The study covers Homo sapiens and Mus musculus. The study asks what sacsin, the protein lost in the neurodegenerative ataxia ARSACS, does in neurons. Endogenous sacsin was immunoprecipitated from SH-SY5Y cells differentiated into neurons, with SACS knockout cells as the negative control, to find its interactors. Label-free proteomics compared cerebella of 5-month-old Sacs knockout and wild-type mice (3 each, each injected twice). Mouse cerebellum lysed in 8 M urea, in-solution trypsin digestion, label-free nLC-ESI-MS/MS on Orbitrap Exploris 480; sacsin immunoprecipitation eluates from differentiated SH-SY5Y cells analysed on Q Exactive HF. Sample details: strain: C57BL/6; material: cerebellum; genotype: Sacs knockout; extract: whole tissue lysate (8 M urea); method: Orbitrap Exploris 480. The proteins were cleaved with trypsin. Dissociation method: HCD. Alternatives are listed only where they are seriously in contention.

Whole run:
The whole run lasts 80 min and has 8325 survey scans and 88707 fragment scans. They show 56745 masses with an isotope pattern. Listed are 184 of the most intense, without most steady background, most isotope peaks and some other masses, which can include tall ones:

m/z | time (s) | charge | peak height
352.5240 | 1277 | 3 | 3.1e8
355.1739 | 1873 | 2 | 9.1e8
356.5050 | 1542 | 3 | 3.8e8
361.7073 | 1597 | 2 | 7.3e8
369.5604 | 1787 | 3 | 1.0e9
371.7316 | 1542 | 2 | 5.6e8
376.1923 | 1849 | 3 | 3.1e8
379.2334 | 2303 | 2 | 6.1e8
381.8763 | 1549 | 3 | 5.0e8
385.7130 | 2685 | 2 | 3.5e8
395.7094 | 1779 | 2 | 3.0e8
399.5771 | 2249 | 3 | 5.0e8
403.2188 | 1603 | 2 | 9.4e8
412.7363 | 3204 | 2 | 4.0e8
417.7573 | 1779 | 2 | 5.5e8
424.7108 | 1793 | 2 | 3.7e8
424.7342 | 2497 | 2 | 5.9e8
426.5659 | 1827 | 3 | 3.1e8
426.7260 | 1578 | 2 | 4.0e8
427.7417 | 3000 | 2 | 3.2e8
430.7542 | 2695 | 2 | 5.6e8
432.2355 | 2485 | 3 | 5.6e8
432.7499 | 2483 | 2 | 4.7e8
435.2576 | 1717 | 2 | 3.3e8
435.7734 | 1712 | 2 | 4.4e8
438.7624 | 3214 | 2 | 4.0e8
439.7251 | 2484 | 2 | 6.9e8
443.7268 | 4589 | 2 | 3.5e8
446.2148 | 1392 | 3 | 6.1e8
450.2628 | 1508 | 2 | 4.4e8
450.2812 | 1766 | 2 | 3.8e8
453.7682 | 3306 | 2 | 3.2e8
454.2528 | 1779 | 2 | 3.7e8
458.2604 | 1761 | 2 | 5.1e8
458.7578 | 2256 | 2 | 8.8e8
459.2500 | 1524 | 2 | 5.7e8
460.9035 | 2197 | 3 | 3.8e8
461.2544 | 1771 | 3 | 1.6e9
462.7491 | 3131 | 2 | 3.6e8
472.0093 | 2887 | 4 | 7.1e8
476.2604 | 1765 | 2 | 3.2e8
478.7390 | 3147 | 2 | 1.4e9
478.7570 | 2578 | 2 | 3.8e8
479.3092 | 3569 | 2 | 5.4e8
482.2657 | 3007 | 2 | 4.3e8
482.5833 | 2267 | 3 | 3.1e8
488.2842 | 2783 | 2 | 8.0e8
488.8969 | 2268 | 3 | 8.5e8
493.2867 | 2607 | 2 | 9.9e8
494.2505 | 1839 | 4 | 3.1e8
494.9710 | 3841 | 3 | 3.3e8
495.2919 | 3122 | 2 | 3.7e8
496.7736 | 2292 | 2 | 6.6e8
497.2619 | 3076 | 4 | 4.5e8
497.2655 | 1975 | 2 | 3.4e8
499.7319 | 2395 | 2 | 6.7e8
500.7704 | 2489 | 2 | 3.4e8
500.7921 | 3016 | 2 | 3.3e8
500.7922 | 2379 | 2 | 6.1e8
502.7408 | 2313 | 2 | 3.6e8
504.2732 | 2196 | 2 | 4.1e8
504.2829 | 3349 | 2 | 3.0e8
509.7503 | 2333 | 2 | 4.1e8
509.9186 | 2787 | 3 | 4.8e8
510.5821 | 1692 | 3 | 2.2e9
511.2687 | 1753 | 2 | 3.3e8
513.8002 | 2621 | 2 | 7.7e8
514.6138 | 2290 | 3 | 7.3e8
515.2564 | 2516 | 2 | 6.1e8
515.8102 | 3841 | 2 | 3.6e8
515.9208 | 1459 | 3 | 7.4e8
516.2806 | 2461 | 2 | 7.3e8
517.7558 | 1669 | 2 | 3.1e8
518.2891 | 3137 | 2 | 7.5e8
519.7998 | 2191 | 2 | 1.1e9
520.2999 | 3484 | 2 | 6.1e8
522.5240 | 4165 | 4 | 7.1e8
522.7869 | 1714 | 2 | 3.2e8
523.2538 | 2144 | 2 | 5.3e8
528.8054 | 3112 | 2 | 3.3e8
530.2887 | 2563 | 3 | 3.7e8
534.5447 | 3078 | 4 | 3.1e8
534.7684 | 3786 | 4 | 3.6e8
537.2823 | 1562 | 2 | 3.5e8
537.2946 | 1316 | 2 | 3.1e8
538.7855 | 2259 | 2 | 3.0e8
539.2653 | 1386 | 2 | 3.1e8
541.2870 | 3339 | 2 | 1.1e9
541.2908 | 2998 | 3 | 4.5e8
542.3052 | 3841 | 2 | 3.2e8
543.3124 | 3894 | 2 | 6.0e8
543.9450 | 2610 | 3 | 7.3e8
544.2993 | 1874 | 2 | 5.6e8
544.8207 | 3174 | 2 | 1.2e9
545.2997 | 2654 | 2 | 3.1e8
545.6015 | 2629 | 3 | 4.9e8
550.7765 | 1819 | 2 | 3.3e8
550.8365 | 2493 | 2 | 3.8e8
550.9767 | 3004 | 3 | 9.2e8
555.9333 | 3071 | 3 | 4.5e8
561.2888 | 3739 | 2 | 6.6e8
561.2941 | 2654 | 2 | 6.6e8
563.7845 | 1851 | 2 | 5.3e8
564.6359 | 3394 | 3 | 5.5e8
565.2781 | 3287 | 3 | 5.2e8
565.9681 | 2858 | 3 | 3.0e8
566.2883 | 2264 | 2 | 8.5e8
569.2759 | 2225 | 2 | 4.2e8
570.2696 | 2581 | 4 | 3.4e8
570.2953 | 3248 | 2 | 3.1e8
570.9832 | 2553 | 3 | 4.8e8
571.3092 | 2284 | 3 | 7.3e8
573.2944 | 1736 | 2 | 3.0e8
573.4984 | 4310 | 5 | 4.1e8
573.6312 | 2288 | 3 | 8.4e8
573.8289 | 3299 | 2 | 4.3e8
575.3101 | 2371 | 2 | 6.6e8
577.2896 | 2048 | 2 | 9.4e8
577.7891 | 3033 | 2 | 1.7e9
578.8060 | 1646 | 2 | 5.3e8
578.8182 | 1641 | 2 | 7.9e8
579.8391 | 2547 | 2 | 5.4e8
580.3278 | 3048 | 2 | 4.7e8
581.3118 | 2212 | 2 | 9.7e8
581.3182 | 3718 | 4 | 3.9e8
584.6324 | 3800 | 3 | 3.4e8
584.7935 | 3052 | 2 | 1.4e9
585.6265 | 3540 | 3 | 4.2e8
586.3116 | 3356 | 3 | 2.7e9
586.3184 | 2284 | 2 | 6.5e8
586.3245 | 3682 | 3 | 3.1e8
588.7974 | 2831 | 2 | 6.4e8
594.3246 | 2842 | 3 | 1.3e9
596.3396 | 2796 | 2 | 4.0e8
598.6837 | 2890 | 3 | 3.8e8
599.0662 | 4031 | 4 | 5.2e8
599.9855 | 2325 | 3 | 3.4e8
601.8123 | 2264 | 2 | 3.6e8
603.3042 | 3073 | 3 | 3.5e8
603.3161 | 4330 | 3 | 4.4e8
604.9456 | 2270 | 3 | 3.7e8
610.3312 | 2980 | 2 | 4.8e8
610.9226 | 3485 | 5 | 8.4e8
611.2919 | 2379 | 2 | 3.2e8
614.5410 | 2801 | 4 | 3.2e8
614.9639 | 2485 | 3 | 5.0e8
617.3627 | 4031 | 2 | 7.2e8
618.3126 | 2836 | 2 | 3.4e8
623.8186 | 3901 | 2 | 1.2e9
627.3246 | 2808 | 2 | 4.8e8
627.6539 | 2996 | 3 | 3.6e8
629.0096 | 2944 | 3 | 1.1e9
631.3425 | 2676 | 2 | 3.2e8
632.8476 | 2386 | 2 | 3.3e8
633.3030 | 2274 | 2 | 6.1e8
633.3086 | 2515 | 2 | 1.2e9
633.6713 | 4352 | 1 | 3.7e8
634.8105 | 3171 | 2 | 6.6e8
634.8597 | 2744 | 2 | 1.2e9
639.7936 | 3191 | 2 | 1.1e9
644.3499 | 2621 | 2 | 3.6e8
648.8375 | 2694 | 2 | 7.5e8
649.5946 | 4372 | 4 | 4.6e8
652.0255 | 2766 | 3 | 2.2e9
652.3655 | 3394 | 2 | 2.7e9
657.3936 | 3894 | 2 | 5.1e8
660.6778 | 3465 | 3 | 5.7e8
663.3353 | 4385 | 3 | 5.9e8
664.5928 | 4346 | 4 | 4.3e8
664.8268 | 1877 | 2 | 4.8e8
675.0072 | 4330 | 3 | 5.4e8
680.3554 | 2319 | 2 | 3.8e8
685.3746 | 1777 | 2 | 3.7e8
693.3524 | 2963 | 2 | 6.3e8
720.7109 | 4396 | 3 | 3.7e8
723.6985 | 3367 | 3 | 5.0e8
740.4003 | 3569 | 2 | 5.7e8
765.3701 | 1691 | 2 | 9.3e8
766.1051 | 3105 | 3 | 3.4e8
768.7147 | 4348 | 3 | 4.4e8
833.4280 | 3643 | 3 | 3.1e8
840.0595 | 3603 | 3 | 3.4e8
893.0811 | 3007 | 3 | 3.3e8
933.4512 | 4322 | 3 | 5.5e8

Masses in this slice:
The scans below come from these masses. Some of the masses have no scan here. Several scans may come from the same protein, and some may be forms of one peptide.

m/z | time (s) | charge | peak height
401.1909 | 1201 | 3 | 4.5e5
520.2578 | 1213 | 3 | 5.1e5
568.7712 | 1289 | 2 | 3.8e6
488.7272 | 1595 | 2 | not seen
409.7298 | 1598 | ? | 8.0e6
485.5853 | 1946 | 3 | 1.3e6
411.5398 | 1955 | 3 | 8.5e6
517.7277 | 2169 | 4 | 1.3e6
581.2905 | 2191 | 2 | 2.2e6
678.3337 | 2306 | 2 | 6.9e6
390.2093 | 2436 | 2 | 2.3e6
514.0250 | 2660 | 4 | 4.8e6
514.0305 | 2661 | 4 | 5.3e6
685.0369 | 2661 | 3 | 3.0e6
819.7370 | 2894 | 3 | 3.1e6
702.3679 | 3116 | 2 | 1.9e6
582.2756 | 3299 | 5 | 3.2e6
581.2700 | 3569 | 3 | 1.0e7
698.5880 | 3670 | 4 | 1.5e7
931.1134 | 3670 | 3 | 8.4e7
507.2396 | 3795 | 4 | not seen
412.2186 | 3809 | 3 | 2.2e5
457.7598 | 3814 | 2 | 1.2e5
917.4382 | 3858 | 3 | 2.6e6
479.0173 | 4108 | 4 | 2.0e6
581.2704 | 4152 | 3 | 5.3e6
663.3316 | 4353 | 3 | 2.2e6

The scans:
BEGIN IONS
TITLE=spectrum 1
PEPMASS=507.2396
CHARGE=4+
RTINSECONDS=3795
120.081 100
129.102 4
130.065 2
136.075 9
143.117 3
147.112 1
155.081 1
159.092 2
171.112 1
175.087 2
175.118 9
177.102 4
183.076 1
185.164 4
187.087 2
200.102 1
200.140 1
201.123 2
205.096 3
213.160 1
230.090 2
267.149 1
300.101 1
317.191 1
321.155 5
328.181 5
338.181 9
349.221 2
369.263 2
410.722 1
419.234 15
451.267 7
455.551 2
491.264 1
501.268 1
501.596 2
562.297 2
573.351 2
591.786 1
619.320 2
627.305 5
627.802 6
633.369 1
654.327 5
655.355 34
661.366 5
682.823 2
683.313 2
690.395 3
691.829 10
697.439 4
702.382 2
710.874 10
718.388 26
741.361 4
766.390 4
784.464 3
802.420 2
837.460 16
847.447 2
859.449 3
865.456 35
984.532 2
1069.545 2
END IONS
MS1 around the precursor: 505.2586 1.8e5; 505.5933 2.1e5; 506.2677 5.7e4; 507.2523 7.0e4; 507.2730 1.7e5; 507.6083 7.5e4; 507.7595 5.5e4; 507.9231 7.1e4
Labelled peaks: 147.112 -> y1, 159.092 -> y4(3+), 562.297 -> y5, 619.320 -> y6, 766.390 -> y7, 591.786 -> y10(2+), 627.305 -> y11(2+), 691.829 -> y12(2+), 741.361 -> y13(2+), 129.102 -> y1-H2O, 682.823 -> y12-H2O(2+), 683.313 -> y12-NH3(2+), 300.101 -> b3-H2O, 120.081 -> F immonium, 627.802 -> y11(2+)+i
Top hit: EGMNIVEAMERFGSRN(deam)GK - 75%; or another sequence or form - 25%

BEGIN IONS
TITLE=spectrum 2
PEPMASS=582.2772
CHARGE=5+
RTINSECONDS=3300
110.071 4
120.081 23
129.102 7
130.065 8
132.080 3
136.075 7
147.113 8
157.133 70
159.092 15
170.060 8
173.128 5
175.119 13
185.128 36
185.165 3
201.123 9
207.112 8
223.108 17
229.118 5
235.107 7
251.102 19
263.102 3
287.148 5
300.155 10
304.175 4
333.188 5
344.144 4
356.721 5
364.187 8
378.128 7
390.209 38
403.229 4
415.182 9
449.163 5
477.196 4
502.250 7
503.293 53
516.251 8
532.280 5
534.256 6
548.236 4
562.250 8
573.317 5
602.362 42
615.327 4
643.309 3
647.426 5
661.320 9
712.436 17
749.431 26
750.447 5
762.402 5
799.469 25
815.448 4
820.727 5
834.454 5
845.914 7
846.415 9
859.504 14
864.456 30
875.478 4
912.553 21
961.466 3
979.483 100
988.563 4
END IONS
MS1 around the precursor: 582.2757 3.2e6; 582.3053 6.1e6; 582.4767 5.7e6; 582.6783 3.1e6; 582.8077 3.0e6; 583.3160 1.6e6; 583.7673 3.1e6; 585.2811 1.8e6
Labelled peaks: 175.119 -> y1, 403.229 -> y3, 846.415 -> y6, 845.914 -> y13(2+), 820.727 -> y19(3+), 643.309 -> y5-NH3, 110.071 -> H immonium, 120.081 -> F immonium, 136.075 -> Y immonium, 159.092 -> W immonium
Top hit: WNFDFQNHKPLEGRYEWQEVER - 90%

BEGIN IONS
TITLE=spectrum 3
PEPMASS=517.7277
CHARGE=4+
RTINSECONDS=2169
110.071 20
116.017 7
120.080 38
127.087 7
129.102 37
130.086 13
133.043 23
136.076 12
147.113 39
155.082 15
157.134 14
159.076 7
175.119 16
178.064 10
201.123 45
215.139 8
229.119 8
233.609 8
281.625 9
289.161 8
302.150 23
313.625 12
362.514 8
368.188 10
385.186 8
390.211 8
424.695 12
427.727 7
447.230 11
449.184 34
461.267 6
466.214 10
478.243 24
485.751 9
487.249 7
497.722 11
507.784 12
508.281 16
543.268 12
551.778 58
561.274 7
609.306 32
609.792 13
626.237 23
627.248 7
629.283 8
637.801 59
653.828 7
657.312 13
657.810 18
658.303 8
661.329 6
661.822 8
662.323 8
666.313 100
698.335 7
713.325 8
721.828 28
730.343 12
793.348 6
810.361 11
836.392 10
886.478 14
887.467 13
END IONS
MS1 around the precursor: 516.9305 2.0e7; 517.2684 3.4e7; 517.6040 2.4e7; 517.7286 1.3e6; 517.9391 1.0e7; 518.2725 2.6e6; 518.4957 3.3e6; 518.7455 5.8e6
Labelled peaks: 175.119 -> y1, 289.161 -> y3, 390.211 -> y4, 447.230 -> y5, 561.274 -> y6, 698.335 -> y7, 427.727 -> y8(2+), 478.243 -> y9(2+), 551.778 -> y10(2+), 368.188 -> y10(3+), 637.801 -> y12(2+), 666.313 -> y13(2+), 730.343 -> y14(2+), 810.361 -> y15(2+), 155.082 -> b2, 302.150 -> b3, 449.184 -> b4, 543.268 -> y6-H2O, 629.283 -> y12-NH3(2+), 657.312 -> y13-H2O(2+), 657.810 -> y13-NH3(2+), 721.828 -> y14-NH3(2+), 385.186 -> b4-CH4SO, 127.087 -> a2, 159.076 -> internal GT, 110.071 -> H immonium, 120.080 -> F immonium, 133.043 -> C(cam) immonium
Top hit: PGFM(ox)C(cam)QGGDFTRHNGTGGR - 98%

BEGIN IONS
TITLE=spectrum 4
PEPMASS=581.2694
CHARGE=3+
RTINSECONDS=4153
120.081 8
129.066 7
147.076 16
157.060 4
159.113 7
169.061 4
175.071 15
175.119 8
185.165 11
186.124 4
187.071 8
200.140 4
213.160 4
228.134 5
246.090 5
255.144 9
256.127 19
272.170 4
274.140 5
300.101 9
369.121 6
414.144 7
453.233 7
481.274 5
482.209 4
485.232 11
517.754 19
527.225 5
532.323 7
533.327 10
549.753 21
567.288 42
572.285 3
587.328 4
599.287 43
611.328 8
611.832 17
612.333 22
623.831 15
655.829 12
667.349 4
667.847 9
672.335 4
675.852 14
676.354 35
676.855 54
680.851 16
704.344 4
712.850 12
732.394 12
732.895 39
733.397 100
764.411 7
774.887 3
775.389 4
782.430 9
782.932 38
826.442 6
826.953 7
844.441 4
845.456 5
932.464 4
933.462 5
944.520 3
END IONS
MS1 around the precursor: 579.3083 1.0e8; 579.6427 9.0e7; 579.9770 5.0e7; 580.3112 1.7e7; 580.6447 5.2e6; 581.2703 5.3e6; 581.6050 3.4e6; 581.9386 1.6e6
Labelled peaks: 175.119 -> y1, 485.232 -> y8(2+), 549.753 -> y9(2+), 599.287 -> y10(2+), 655.829 -> y11(2+), 712.850 -> y12(2+), 187.071 -> b2, 453.233 -> y8-CH4SO(2+), 517.754 -> y9-CH4SO(2+), 567.288 -> y10-CH4SO(2+), 623.831 -> y11-CH4SO(2+), 680.851 -> y12-CH4SO(2+), 169.061 -> b2-H2O, 300.101 -> b3-H2O, 414.144 -> b4-H2O, 527.225 -> b5-H2O, 120.081 -> F immonium
Top hit: EGMNIVEAM(ox)ERFGSR - 99%

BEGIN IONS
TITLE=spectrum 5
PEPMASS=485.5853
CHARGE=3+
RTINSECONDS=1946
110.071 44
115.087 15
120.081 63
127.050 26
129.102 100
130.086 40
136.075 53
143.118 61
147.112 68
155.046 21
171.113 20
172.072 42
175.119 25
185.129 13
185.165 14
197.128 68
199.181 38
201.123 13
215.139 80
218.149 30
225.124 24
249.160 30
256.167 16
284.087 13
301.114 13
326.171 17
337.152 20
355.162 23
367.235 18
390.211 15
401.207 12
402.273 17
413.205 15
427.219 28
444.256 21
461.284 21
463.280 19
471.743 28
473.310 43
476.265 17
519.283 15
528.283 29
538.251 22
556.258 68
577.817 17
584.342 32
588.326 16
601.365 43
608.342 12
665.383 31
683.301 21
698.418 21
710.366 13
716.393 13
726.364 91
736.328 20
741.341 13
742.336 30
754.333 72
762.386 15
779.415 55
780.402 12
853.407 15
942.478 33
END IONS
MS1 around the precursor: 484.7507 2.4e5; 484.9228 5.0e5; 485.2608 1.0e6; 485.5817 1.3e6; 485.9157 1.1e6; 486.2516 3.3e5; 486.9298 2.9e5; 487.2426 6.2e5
Labelled peaks: 147.112 -> y1, 461.284 -> y4, 779.415 -> y7, 390.211 -> y7(2+), 942.478 -> y8, 471.743 -> y8(2+), 528.283 -> y9(2+), 577.817 -> y10(2+), 172.072 -> b2, 301.114 -> b3, 129.102 -> y1-H2O, 130.086 -> y1-NH3, 444.256 -> y4-NH3, 762.386 -> y7-NH3, 519.283 -> y9-H2O(2+), 155.046 -> b2-NH3, 284.087 -> b3-NH3, 120.081 -> F immonium, 136.075 -> Y immonium
Top hit: GNEVLYNGFTGRK - 99%
Probably co-isolated: SDIHTEAVQAALAK, 3+, precursor 485.26. Ions: 218.149 -> y2, 402.273 -> y4, 473.310 -> y5, 601.365 -> y6, 683.301 -> b6, 754.333 -> b7, 853.407 -> b8

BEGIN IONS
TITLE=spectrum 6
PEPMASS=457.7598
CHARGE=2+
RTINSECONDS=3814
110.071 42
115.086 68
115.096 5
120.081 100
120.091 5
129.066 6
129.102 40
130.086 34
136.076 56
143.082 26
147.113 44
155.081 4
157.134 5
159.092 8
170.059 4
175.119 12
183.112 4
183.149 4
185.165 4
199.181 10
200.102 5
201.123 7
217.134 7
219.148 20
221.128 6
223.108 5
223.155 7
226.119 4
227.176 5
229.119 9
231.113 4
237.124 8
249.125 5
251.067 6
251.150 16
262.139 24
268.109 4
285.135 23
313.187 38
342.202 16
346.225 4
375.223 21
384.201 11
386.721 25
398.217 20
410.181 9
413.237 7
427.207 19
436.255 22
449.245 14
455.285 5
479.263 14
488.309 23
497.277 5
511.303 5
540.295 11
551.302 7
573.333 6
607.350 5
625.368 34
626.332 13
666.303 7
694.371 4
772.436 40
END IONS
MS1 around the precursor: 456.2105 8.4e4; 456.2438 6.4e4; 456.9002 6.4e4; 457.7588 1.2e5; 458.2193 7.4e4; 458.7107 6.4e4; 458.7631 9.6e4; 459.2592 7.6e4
Labelled peaks: 147.113 -> y1, 262.139 -> y2, 375.223 -> y3, 488.309 -> y4, 625.368 -> y5, 313.187 -> y5(2+), 772.436 -> y6, 386.721 -> y6(2+), 143.082 -> b1, 427.207 -> b3, 540.295 -> b4, 129.102 -> y1-H2O, 130.086 -> y1-NH3, 607.350 -> y5-H2O, 115.086 -> a1, 449.245 -> precursor-NH3(2+), 199.181 -> internal IL-CO, 201.123 -> internal LD-CO, 223.155 -> internal HI-CO, 227.176 -> internal IL, 229.119 -> internal LD, 251.150 -> internal HI, 285.135 -> internal FH, 342.202 -> internal ILD, 398.217 -> internal FHI, 479.263 -> internal HILD, 511.303 -> internal FHIL, 110.071 -> H immonium, 120.081 -> F immonium
Top hit: (carb)-VFHILDK - 90%

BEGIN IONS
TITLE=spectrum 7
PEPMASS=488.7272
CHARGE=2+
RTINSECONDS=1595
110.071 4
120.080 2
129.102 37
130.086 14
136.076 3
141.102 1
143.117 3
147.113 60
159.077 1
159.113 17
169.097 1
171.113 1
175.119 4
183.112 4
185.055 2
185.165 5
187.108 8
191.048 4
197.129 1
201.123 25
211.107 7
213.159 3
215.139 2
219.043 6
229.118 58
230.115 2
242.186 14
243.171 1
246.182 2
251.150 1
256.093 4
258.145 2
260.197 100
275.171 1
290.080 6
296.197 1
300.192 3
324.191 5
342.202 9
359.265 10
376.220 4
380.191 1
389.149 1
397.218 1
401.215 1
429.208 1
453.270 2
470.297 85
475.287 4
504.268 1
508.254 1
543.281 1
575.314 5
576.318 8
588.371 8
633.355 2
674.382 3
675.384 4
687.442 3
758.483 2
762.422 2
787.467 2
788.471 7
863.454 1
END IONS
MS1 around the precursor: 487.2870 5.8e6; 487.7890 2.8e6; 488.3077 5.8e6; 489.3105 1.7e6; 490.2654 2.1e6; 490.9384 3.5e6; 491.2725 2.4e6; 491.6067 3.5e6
Labelled peaks: 147.113 -> y1, 260.197 -> y2, 504.268 -> y4, 229.118 -> b2, 129.102 -> y1-H2O, 130.086 -> y1-NH3, 242.186 -> y2-H2O, 243.171 -> y2-NH3, 211.107 -> b2-H2O, 201.123 -> a2
Top hit: IDDEDELK - 95%
Probably co-isolated: SVLVSAGNVK, 2+, precursor 487.29. Ions: 187.108 -> b2, 246.182 -> y2, 300.192 -> b3, 575.314 -> y6, 674.382 -> y7, 787.467 -> y8

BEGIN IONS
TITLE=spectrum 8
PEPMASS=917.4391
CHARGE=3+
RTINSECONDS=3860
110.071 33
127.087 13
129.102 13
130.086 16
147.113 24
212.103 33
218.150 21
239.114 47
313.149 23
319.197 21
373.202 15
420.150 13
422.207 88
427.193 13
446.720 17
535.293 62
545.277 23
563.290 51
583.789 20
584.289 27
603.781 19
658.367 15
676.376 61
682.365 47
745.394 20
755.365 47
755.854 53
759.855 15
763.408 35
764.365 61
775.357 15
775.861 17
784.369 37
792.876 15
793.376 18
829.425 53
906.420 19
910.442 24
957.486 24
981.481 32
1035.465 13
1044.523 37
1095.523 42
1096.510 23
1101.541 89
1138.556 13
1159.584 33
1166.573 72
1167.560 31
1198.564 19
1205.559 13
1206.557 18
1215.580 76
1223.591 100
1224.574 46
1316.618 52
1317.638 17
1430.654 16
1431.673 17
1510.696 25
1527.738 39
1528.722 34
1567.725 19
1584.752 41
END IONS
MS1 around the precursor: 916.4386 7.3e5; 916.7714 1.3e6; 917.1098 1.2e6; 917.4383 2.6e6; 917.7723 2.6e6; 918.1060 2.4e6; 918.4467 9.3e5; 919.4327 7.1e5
Labelled peaks: 147.113 -> y1, 218.150 -> y2, 319.197 -> y3, 422.207 -> y4, 535.293 -> y5, 682.365 -> y6, 829.425 -> y7, 957.486 -> y8, 1044.523 -> y9, 1101.541 -> y10, 1215.580 -> y11, 1316.618 -> y12, 1430.654 -> y13, 1527.738 -> y14, 764.365 -> y14(2+), 1584.752 -> y15, 792.876 -> y15(2+), 239.114 -> b2, 563.290 -> b6, 676.376 -> b7, 763.408 -> b8, 910.442 -> b9, 981.481 -> b10, 1095.523 -> b11, 1166.573 -> b12, 583.789 -> b12(2+), 1223.591 -> b13, 129.102 -> y1-H2O, 130.086 -> y1-NH3, 1198.564 -> y11-NH3, 1510.696 -> y14-NH3, 755.365 -> y14-H2O(2+), 755.854 -> y14-NH3(2+), 1567.725 -> y15-NH3, 784.369 -> y15-NH3(2+), 545.277 -> b6-H2O, 658.367 -> b7-H2O, 745.394 -> b8-H2O, 373.202 -> b8-H2O(2+), 446.720 -> b9-H2O(2+), 1159.584 -> b13-CH4SO, 1205.559 -> b13-H2O, 1206.557 -> b13-NH3, 603.781 -> b13-NH3(2+), 759.855 -> b16-NH3(2+), 212.103 -> internal PN, 313.149 -> internal PNT, 427.193 -> internal PNTN, 110.071 -> H immonium, 584.289 -> b12(2+)+i, 793.376 -> y15(2+)+i
Top hit: HTGPGILSM(ox)ANAGPNTNGSQFFICTAK - 99%

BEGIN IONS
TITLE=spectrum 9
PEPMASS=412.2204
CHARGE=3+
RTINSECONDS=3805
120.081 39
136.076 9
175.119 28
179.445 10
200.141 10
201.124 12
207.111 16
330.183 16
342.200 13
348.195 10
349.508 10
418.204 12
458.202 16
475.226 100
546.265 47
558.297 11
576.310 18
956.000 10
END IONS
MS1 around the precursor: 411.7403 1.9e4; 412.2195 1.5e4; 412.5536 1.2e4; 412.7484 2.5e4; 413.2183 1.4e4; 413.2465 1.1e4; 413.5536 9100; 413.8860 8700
Labelled peaks: 175.119 -> y1, 418.204 -> y3, 475.226 -> y4, 546.265 -> y5, 330.183 -> y6(2+), 348.195 -> b3, 576.310 -> b5, 458.202 -> y4-NH3, 558.297 -> b5-H2O, 207.111 -> a2, 201.124 -> internal SL, 120.081 -> F immonium
Top hit: FSLIDLAGNER - 99%

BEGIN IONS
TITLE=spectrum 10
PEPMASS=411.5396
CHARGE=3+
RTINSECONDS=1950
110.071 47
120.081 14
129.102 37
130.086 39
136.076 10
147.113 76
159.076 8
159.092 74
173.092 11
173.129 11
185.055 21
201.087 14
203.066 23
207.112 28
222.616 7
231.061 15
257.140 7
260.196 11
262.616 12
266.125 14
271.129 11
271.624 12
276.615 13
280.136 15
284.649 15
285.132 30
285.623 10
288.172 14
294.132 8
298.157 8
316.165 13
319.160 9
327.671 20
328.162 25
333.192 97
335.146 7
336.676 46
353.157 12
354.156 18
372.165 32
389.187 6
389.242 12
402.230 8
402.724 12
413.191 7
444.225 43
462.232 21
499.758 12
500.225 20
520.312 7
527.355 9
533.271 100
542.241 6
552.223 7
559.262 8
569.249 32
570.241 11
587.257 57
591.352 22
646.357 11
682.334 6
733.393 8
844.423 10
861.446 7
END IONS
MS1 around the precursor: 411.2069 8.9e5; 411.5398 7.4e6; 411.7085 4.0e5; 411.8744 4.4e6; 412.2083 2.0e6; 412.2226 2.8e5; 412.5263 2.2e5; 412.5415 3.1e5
Labelled peaks: 147.113 -> y1, 333.192 -> y2, 462.232 -> y3, 533.271 -> y4, 646.357 -> y5, 733.393 -> y6, 861.446 -> y7, 499.758 -> y8(2+), 372.165 -> b3, 500.225 -> b4, 587.257 -> b5, 294.132 -> b5(2+), 129.102 -> y1-H2O, 130.086 -> y1-NH3, 316.165 -> y2-NH3, 444.225 -> y3-H2O, 222.616 -> y3-H2O(2+), 844.423 -> y7-NH3, 354.156 -> b3-H2O, 569.249 -> b5-H2O, 682.334 -> b6-H2O, 207.112 -> a2, 559.262 -> a5, 173.092 -> internal AE-CO, 201.087 -> internal AE, 266.125 -> internal HQ, 335.146 -> internal HQS-H2O, 353.157 -> internal HQS, 413.191 -> internal FHQ, 110.071 -> H immonium, 120.081 -> F immonium, 159.092 -> W immonium
Top hit: SFHQSLAEWK - 99%

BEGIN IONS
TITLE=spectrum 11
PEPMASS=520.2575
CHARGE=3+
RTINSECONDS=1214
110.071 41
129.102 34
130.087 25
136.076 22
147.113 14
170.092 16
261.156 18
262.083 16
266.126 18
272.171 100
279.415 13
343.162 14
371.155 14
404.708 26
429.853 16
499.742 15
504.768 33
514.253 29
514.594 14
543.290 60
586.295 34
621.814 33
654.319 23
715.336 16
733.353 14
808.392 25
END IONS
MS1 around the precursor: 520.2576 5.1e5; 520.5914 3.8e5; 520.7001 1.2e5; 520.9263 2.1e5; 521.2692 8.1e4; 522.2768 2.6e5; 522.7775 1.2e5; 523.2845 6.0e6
Labelled peaks: 147.113 -> y1, 261.156 -> y2, 543.290 -> y5, 404.708 -> y7(2+), 504.768 -> y9(2+), 586.295 -> y10(2+), 621.814 -> y11(2+), 129.102 -> y1-H2O, 130.087 -> y1-NH3, 654.319 -> y6-NH3, 371.155 -> b4-NH3, 733.353 -> b7-H2O, 499.742 -> b9-H2O(2+), 514.253 -> precursor-H2O(3+), 266.126 -> internal HQ, 110.071 -> H immonium, 136.076 -> Y immonium
Top hit: QSTAYSLHQPQGNK - 99%

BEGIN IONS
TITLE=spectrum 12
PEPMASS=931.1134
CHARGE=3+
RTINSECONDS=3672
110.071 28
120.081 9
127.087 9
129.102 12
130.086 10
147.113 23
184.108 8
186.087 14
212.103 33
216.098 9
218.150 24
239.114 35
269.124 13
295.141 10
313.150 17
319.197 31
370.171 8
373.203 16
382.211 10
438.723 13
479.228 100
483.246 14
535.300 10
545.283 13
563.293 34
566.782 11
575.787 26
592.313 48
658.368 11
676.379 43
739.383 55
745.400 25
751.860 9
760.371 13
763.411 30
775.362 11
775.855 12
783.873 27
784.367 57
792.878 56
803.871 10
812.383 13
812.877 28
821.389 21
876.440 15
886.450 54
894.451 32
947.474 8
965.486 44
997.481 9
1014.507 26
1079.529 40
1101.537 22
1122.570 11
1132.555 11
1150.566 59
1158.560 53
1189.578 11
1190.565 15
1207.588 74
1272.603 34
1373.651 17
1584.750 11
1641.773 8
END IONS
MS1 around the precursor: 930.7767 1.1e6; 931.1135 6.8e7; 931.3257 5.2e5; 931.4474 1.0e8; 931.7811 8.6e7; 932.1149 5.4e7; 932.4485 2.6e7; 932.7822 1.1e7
Against scan 8, the neutral mass is about 41.02 Da heavier. The peaks in common include scan 8's b2, b6, b7, b8, y1, y2 and y3. Shifted by that mass: scan 8's b12 to 1207.588 (b13 here).
Labelled peaks: 147.113 -> y1, 218.150 -> y2, 319.197 -> y3, 479.228 -> y4, 592.313 -> y5, 739.383 -> y6, 886.450 -> y7, 1014.507 -> y8, 1101.537 -> y9, 1158.560 -> y10, 1272.603 -> y11, 1373.651 -> y12, 1584.750 -> y14, 792.878 -> y14(2+), 1641.773 -> y15, 821.389 -> y15(2+), 239.114 -> b2, 563.293 -> b6, 676.379 -> b7, 763.411 -> b8, 382.211 -> b8(2+), 894.451 -> b9, 965.486 -> b10, 483.246 -> b10(2+), 1079.529 -> b11, 1150.566 -> b12, 575.787 -> b12(2+), 1207.588 -> b13, 760.371 -> b16(2+), 129.102 -> y1-H2O, 130.086 -> y1-NH3, 997.481 -> y8-NH3, 783.873 -> y14-H2O(2+), 784.367 -> y14-NH3(2+), 812.383 -> y15-H2O(2+), 812.877 -> y15-NH3(2+), 545.283 -> b6-H2O, 658.368 -> b7-H2O, 745.400 -> b8-H2O, 373.203 -> b8-H2O(2+), 876.440 -> b9-H2O, 438.723 -> b9-H2O(2+), 947.474 -> b10-H2O, 1132.555 -> b12-H2O, 566.782 -> b12-H2O(2+), 1189.578 -> b13-H2O, 1190.565 -> b13-NH3, 751.860 -> b16-NH3(2+), 535.300 -> a6, 1122.570 -> a12, 184.108 -> internal PN-CO, 186.087 -> internal AN, 212.103 -> internal PN, 216.098 -> internal NT, 269.124 -> internal GPN, 295.141 -> internal PNT-H2O, 313.150 -> internal PNT, 370.171 -> internal GPNT, 110.071 -> H immonium, 120.081 -> F immonium
Top hit: HTGPGILSMANAGPNTNGSQFFIC(cam)TAK - 99%

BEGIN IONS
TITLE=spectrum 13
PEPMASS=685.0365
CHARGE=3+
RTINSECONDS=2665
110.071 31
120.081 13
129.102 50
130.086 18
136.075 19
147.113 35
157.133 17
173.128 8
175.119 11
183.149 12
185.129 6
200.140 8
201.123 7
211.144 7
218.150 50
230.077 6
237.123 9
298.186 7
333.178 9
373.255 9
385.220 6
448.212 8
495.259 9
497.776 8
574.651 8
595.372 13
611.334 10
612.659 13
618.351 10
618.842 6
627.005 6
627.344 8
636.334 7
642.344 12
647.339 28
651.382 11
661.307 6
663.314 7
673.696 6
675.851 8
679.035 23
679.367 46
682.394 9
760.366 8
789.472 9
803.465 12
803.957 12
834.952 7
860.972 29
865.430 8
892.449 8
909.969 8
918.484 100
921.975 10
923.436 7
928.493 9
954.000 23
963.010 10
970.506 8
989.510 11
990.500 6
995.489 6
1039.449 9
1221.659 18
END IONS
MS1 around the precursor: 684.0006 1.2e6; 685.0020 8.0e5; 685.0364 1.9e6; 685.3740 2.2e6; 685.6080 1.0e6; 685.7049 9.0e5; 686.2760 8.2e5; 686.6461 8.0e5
Labelled peaks: 175.119 -> y1, 595.372 -> y5, 298.186 -> y5(2+), 1221.659 -> y11, 611.334 -> y11(2+), 675.851 -> y12(2+), 865.430 -> y16(2+), 921.975 -> y17(2+), 970.506 -> y18(2+), 647.339 -> y18(3+), 211.144 -> b2, 183.149 -> a2, 679.035 -> precursor-H2O(3+), 679.367 -> precursor-NH3(3+), 110.071 -> H immonium
Top hit: IPLANGHEPDETALHLAVR - 90%

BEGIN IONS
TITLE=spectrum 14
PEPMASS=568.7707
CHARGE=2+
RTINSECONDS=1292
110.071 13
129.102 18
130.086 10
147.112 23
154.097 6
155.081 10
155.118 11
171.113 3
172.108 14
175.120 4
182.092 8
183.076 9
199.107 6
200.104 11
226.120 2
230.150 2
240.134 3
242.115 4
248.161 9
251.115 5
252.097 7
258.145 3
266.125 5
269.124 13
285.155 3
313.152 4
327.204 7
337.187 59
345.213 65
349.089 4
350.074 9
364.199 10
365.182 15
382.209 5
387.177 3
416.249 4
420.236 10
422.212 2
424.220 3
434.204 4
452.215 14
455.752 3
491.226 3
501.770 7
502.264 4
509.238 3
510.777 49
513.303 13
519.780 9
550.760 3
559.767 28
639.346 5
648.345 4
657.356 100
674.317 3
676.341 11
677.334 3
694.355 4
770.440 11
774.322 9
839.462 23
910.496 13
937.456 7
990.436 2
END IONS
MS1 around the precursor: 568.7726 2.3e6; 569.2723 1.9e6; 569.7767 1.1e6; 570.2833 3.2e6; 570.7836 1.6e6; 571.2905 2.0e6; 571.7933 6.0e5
Labelled peaks: 147.112 -> y1, 248.161 -> y2, 345.213 -> y3, 416.249 -> y4, 513.303 -> y5, 657.356 -> y7, 770.440 -> y8, 200.104 -> b2, 990.436 -> b10, 129.102 -> y1-H2O, 130.086 -> y1-NH3, 230.150 -> y2-H2O, 327.204 -> y3-H2O, 639.346 -> y7-H2O, 839.462 -> y9-H3PO4, 420.236 -> y9-H3PO4(2+), 910.496 -> y10-H3PO4, 455.752 -> y10-H3PO4(2+), 182.092 -> b2-H2O, 183.076 -> b2-NH3, 269.124 -> b3-H3PO4, 349.089 -> b3-H2O, 350.074 -> b3-NH3, 382.209 -> b4-H3PO4, 694.355 -> b8-H3PO4, 774.322 -> b8-H2O, 172.108 -> a2, 519.780 -> precursor-H3PO4(2+), 559.767 -> precursor-H2O(2+), 155.081 -> internal GP, 171.113 -> internal PT-CO, 199.107 -> internal PT, 226.120 -> internal GPA, 240.134 -> internal ISG-H2O, 242.115 -> internal SGP, 258.145 -> internal ISG, 313.152 -> internal SGPA
Top hit: QAS(ph)ISGPAPTK - 99%

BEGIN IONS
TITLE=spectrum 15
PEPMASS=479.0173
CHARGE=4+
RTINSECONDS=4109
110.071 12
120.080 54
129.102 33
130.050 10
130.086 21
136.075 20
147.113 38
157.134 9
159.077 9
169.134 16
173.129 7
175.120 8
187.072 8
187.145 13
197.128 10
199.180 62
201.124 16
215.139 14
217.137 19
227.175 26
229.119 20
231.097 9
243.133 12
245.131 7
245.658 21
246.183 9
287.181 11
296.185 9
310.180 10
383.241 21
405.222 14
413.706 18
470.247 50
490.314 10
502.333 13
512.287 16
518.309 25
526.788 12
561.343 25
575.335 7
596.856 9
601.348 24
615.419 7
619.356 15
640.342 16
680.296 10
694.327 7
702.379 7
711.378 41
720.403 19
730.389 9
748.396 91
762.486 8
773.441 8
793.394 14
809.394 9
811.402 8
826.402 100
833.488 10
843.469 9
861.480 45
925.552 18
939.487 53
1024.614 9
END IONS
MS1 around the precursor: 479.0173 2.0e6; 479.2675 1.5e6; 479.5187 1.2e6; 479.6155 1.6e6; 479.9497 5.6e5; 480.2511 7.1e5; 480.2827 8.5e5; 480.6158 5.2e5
Labelled peaks: 147.113 -> y1, 246.183 -> y2, 383.241 -> y3, 512.287 -> y4, 640.342 -> y5, 711.378 -> y6, 826.402 -> y7, 413.706 -> y7(2+), 939.487 -> y8, 470.247 -> y8(2+), 526.788 -> y9(2+), 405.222 -> b3, 518.309 -> b4, 619.356 -> b5, 310.180 -> b5(2+), 748.396 -> b6, 861.480 -> b7, 129.102 -> y1-H2O, 130.086 -> y1-NH3, 601.348 -> b5-H2O, 730.389 -> b6-H2O, 843.469 -> b7-H2O, 490.314 -> a4, 720.403 -> a6, 833.488 -> a7, 159.077 -> internal DA-CO, 187.072 -> internal DA, 187.145 -> internal TL-CO, 197.128 -> internal TL-H2O, 199.180 -> internal LI-CO, 201.124 -> internal LD-CO, 215.139 -> internal TL, 227.175 -> internal LI, 229.119 -> internal LD, 231.097 -> internal TE, 243.133 -> internal EL, 110.071 -> H immonium, 120.080 -> F immonium
Top hit: FRTLTELILDAQEHVK - 99%
Probably co-isolated: IMAPVYFILGGKK, 3+, precursor 479.62. Ions: 245.131 -> b2, 502.333 -> y5, 615.419 -> y6, 762.486 -> y7, 925.552 -> y8, 1024.614 -> y9

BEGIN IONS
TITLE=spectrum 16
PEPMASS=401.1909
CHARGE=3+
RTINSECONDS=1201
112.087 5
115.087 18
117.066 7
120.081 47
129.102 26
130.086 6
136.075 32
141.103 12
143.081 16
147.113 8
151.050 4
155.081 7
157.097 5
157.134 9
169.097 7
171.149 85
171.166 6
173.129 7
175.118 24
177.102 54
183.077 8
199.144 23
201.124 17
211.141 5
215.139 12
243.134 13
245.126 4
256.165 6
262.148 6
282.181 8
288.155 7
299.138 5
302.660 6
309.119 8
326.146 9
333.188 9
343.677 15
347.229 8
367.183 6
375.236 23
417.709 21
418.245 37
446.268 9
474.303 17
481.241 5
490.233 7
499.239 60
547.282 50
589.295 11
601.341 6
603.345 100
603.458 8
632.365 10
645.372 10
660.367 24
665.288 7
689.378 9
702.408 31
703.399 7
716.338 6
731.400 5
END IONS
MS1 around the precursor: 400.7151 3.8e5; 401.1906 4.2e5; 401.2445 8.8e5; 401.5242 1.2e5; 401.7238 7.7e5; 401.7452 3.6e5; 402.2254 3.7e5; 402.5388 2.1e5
Labelled peaks: 175.118 -> y1, 262.148 -> y2, 333.188 -> y3, 302.660 -> y5(2+), 367.183 -> y6(2+), 417.709 -> y7(2+), 499.239 -> y8(2+), 245.126 -> y2-NH3, 716.338 -> y6-NH3, 490.233 -> y8-H2O(2+), 177.102 -> a2, 112.087 -> R-NH3 immonium, 120.081 -> F immonium, 136.075 -> Y immonium
Top hit: GFYTERDASR - 99%
Probably co-isolated: VVGAQSLK, 2+, precursor 401.24. Ions: 147.113 -> y1, 199.144 -> b2, 256.165 -> b3, 347.229 -> y3, 603.345 -> y6, 702.408 -> y7

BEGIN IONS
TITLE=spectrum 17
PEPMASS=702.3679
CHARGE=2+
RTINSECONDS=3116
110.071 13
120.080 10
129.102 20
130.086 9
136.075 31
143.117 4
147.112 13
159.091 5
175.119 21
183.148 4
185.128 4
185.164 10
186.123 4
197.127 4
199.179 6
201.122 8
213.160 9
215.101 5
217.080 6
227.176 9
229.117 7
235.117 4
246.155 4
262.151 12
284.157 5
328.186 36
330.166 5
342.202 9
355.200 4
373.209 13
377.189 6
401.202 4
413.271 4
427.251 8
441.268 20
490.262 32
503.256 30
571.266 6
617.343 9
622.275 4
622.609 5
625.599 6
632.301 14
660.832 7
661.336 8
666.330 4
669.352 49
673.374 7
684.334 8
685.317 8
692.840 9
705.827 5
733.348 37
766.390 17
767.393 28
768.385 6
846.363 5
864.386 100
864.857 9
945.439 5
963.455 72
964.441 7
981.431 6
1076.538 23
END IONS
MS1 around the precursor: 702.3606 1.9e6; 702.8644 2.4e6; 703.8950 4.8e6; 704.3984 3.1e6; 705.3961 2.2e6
Labelled peaks: 175.119 -> y1, 503.256 -> y5, 632.301 -> y6, 733.348 -> y7, 864.386 -> y8, 963.455 -> y9, 1076.538 -> y10, 215.101 -> b2, 328.186 -> b3, 441.268 -> b4, 945.439 -> y9-H2O, 185.164 -> internal LV-CO, 199.179 -> internal IL-CO, 201.122 -> internal DI-CO, 213.160 -> internal LV, 227.176 -> internal IL, 229.117 -> internal DI, 342.202 -> internal DIL
Top hit: VDILVMTEPSSGR - 90%

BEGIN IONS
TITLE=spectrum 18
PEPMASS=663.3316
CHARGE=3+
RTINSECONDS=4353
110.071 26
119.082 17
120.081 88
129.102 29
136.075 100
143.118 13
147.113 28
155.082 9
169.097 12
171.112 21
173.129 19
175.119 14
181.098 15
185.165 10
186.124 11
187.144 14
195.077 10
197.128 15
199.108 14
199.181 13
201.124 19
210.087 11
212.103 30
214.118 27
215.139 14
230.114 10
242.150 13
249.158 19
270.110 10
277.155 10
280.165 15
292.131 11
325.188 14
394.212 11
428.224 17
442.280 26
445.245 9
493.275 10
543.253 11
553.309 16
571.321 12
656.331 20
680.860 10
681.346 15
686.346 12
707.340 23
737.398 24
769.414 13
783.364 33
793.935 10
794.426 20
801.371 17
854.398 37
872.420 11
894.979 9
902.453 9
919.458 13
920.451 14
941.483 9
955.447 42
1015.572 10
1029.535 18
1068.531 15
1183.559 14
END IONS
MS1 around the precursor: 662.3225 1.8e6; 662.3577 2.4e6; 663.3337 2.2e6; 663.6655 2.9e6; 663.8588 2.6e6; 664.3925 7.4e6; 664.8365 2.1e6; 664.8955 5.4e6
Labelled peaks: nothing assigned
Top hit: unidentified

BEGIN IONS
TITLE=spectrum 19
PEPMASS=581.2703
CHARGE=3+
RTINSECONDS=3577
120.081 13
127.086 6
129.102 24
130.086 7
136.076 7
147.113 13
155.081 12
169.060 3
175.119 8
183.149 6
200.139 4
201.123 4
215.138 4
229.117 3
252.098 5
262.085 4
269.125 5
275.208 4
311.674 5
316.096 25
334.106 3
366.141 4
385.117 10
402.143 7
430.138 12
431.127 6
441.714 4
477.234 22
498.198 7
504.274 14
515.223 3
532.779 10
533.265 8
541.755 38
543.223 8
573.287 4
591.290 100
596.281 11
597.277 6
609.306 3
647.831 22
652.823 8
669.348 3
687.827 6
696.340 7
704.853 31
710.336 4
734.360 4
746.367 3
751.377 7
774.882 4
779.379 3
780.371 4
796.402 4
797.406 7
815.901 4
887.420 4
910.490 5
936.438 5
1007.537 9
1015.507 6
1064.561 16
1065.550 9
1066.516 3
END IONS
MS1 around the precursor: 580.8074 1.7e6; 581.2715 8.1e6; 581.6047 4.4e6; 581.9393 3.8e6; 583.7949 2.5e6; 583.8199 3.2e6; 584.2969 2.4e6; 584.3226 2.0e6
Labelled peaks: 175.119 -> y1, 311.674 -> y5(2+), 751.377 -> y6, 441.714 -> y7(2+), 477.234 -> y8(2+), 541.755 -> y9(2+), 591.290 -> y10(2+), 647.831 -> y11(2+), 704.853 -> y12(2+), 334.106 -> b3, 734.360 -> y6-NH3, 936.438 -> y8-NH3, 696.340 -> y12-NH3(2+), 169.060 -> b2-H2O, 316.096 -> b3-H2O, 430.138 -> b4-H2O, 431.127 -> b4-NH3, 543.223 -> b5-H2O, 201.123 -> internal VE-CO, 229.117 -> internal VE, 262.085 -> internal M(ox)N, 120.081 -> F immonium
Top hit: EGM(ox)NIVEAMERFGSR - 99%

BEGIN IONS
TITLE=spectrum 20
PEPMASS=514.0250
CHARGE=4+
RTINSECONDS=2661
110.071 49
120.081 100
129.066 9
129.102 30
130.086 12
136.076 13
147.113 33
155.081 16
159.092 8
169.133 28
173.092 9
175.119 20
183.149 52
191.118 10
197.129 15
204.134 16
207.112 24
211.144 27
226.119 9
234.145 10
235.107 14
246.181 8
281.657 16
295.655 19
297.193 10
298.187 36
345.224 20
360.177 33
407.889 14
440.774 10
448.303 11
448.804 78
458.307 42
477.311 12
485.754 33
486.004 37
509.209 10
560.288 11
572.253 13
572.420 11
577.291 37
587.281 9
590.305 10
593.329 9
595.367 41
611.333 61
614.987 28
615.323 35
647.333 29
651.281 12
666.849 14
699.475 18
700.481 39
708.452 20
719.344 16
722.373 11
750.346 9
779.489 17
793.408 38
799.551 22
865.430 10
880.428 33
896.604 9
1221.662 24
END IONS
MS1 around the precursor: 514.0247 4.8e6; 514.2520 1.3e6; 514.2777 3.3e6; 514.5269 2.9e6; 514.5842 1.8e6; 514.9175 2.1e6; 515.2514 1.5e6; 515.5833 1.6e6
The same neutral mass as scan 13, at another charge and at about the same time. The peaks in common include that scan's b2, y1, y5, y5(2+), y11, y11(2+), y16(2+) and y18(3+).
Labelled peaks: 175.119 -> y1, 345.224 -> y3, 458.307 -> y4, 595.367 -> y5, 298.187 -> y5(2+), 708.452 -> y6, 779.489 -> y7, 440.774 -> y8(2+), 1221.662 -> y11, 611.333 -> y11(2+), 407.889 -> y11(3+), 865.430 -> y16(2+), 577.291 -> y16(3+), 614.987 -> y17(3+), 647.333 -> y18(3+), 485.754 -> y18(4+), 211.144 -> b2, 587.281 -> b11(2+), 666.849 -> y12-H2O(2+), 183.149 -> a2, 590.305 -> internal PLANGH, 110.071 -> H immonium, 486.004 -> y18(4+)+i, 615.323 -> y17(3+)+i
Top hit: IPLANGHEPDETALHLAVR - 99%

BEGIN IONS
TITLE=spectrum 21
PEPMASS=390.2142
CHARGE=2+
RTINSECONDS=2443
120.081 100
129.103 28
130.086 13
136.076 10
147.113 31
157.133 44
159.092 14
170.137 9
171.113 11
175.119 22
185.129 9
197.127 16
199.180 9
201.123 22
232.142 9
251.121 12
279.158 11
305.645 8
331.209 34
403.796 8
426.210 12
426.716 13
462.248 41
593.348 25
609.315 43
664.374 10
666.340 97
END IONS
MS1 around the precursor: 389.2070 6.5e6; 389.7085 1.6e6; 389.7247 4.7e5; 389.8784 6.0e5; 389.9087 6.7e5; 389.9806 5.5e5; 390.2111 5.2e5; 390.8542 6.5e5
Labelled peaks: 175.119 -> y1, 232.142 -> y2, 331.209 -> y3, 462.248 -> y4, 609.315 -> y5, 666.340 -> y6, 171.113 -> b2, 120.081 -> F immonium
Top hit: LGFMVGR - 99%

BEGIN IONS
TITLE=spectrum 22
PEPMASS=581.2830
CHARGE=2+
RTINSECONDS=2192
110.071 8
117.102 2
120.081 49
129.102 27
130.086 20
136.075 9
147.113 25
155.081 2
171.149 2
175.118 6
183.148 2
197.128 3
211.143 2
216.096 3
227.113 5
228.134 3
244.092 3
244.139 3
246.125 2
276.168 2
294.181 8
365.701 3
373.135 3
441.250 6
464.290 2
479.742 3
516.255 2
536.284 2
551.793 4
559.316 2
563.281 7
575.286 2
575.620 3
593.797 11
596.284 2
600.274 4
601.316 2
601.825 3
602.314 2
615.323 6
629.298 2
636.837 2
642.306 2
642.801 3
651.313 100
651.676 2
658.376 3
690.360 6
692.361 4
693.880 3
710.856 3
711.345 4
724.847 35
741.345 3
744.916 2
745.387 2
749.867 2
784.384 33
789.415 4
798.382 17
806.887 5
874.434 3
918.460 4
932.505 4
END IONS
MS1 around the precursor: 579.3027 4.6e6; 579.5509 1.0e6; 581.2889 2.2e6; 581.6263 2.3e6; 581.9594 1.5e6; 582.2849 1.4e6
Labelled peaks: 175.118 -> y1, 559.316 -> y5, 690.360 -> y6, 789.415 -> y7, 918.460 -> y8, 244.092 -> b2, 373.135 -> b3, 216.096 -> a2
Top hit: NEEVMEAALR - 90%

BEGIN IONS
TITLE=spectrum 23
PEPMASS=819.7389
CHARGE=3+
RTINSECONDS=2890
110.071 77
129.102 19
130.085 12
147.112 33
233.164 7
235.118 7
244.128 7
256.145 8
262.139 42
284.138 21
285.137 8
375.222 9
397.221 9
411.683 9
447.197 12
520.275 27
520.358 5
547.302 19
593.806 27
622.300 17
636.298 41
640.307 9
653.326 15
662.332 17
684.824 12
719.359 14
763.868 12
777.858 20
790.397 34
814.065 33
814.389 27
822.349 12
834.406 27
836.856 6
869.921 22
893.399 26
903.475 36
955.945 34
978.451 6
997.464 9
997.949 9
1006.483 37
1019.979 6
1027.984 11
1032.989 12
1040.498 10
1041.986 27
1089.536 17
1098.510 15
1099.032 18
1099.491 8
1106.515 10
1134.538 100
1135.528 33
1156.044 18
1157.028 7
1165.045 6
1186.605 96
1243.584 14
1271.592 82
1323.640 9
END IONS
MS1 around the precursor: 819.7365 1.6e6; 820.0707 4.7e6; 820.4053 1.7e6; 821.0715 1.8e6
Labelled peaks: 147.112 -> y1, 262.139 -> y2, 375.222 -> y3, 547.302 -> y5, 662.332 -> y6, 719.359 -> y7, 790.397 -> y8, 903.475 -> y9, 1089.536 -> y10, 1186.605 -> y11, 593.806 -> y11(2+), 822.349 -> b6, 411.683 -> b6(2+), 893.399 -> b7, 447.197 -> b7(2+), 1006.483 -> b8, 1134.538 -> b9, 1271.592 -> b10, 636.298 -> b10(2+), 684.824 -> b11(2+), 777.858 -> b12(2+), 834.406 -> b13(2+), 869.921 -> b14(2+), 955.945 -> b16(2+), 1041.986 -> b18(2+), 1156.044 -> b20(2+), 129.102 -> y1-H2O, 130.085 -> y1-NH3, 244.128 -> y2-H2O, 653.326 -> y12-H2O(2+), 997.464 -> b17-H2O(2+), 997.949 -> b17-NH3(2+), 1032.989 -> b18-H2O(2+), 814.065 -> precursor-NH3(3+), 235.118 -> internal HP, 256.145 -> internal PW-CO, 284.138 -> internal PW, 397.221 -> internal PWI, 640.307 -> internal PWIAGD, 110.071 -> H immonium
Top hit: RFTC(cam)EQALQHPWIAGDTALDK - 99%

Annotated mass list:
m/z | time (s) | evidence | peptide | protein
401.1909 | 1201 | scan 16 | GFYTERDASR | Camk1
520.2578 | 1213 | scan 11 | QSTAYSLHQPQGNK | Asap2
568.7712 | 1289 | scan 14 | QAS(ph)ISGPAPTK | Syn1
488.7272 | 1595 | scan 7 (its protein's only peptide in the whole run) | IDDEDELK | Klra1 (or a close relative) (rests on one peptide)
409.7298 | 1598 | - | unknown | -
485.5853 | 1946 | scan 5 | GNEVLYNGFTGRK | Polr2b
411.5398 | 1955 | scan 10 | SFHQSLAEWK | Atp1b3
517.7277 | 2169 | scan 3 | PGFM(ox)C(cam)QGGDFTRHNGTGGR | Ppia
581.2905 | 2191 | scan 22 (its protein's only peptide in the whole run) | NEEVMEAALR | Dgkq (rests on one peptide)
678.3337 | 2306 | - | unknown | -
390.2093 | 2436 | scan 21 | LGFMVGR | Mto1
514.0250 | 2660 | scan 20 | IPLANGHEPDETALHLAVR | Asap2
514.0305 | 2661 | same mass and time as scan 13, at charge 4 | IPLANGHEPDETALHLAVR | Asap2
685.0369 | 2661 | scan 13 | IPLANGHEPDETALHLAVR | Asap2
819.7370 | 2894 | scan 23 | RFTC(cam)EQALQHPWIAGDTALDK | Camk1
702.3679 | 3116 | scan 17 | VDILVMTEPSSGR | Pitpnm3
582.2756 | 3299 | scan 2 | WNFDFQNHKPLEGRYEWQEVER | Cdkn1b
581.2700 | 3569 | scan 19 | EGM(ox)NIVEAMERFGSR | Ppia
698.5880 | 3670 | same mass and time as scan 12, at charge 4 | HTGPGILSMANAGPNTNGSQFFIC(cam)TAK | Ppia
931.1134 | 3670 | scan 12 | HTGPGILSMANAGPNTNGSQFFIC(cam)TAK | Ppia
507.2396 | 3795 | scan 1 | EGMNIVEAMERFGSRN(deam)GK (uncertain) | Ppia, if the peptide is right
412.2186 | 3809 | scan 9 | FSLIDLAGNER | Kif2a
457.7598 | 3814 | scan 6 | (carb)-VFHILDK | Pvalb
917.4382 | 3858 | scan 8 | HTGPGILSM(ox)ANAGPNTNGSQFFICTAK | Ppia
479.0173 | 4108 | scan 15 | FRTLTELILDAQEHVK | Ubtf
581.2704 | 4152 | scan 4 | EGMNIVEAM(ox)ERFGSR | Ppia
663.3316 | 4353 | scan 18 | unknown | -

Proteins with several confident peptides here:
- Scans 3, 4, 8, 12 and 19: 3 peptides of Peptidyl-prolyl cis-trans isomerase A (Ppia, P17742). These scans cover residues 58-76, 92-118 and 134-148 of its 164 residues. Scan 1 may belong here too.
- Scans 11, 13 and 20: 2 peptides of Arf-GAP with SH3 domain, ANK repeat and PH domain-containing protein 2 (Asap2, Q7SIG6). These scans cover residues 292-305 and 579-597 of its 958 residues.
- Scans 16 and 23: 2 peptides of Calcium/calmodulin-dependent protein kinase type 1 (Camk1, Q91YS8). These scans cover residues 111-120 and 264-284 of its 374 residues.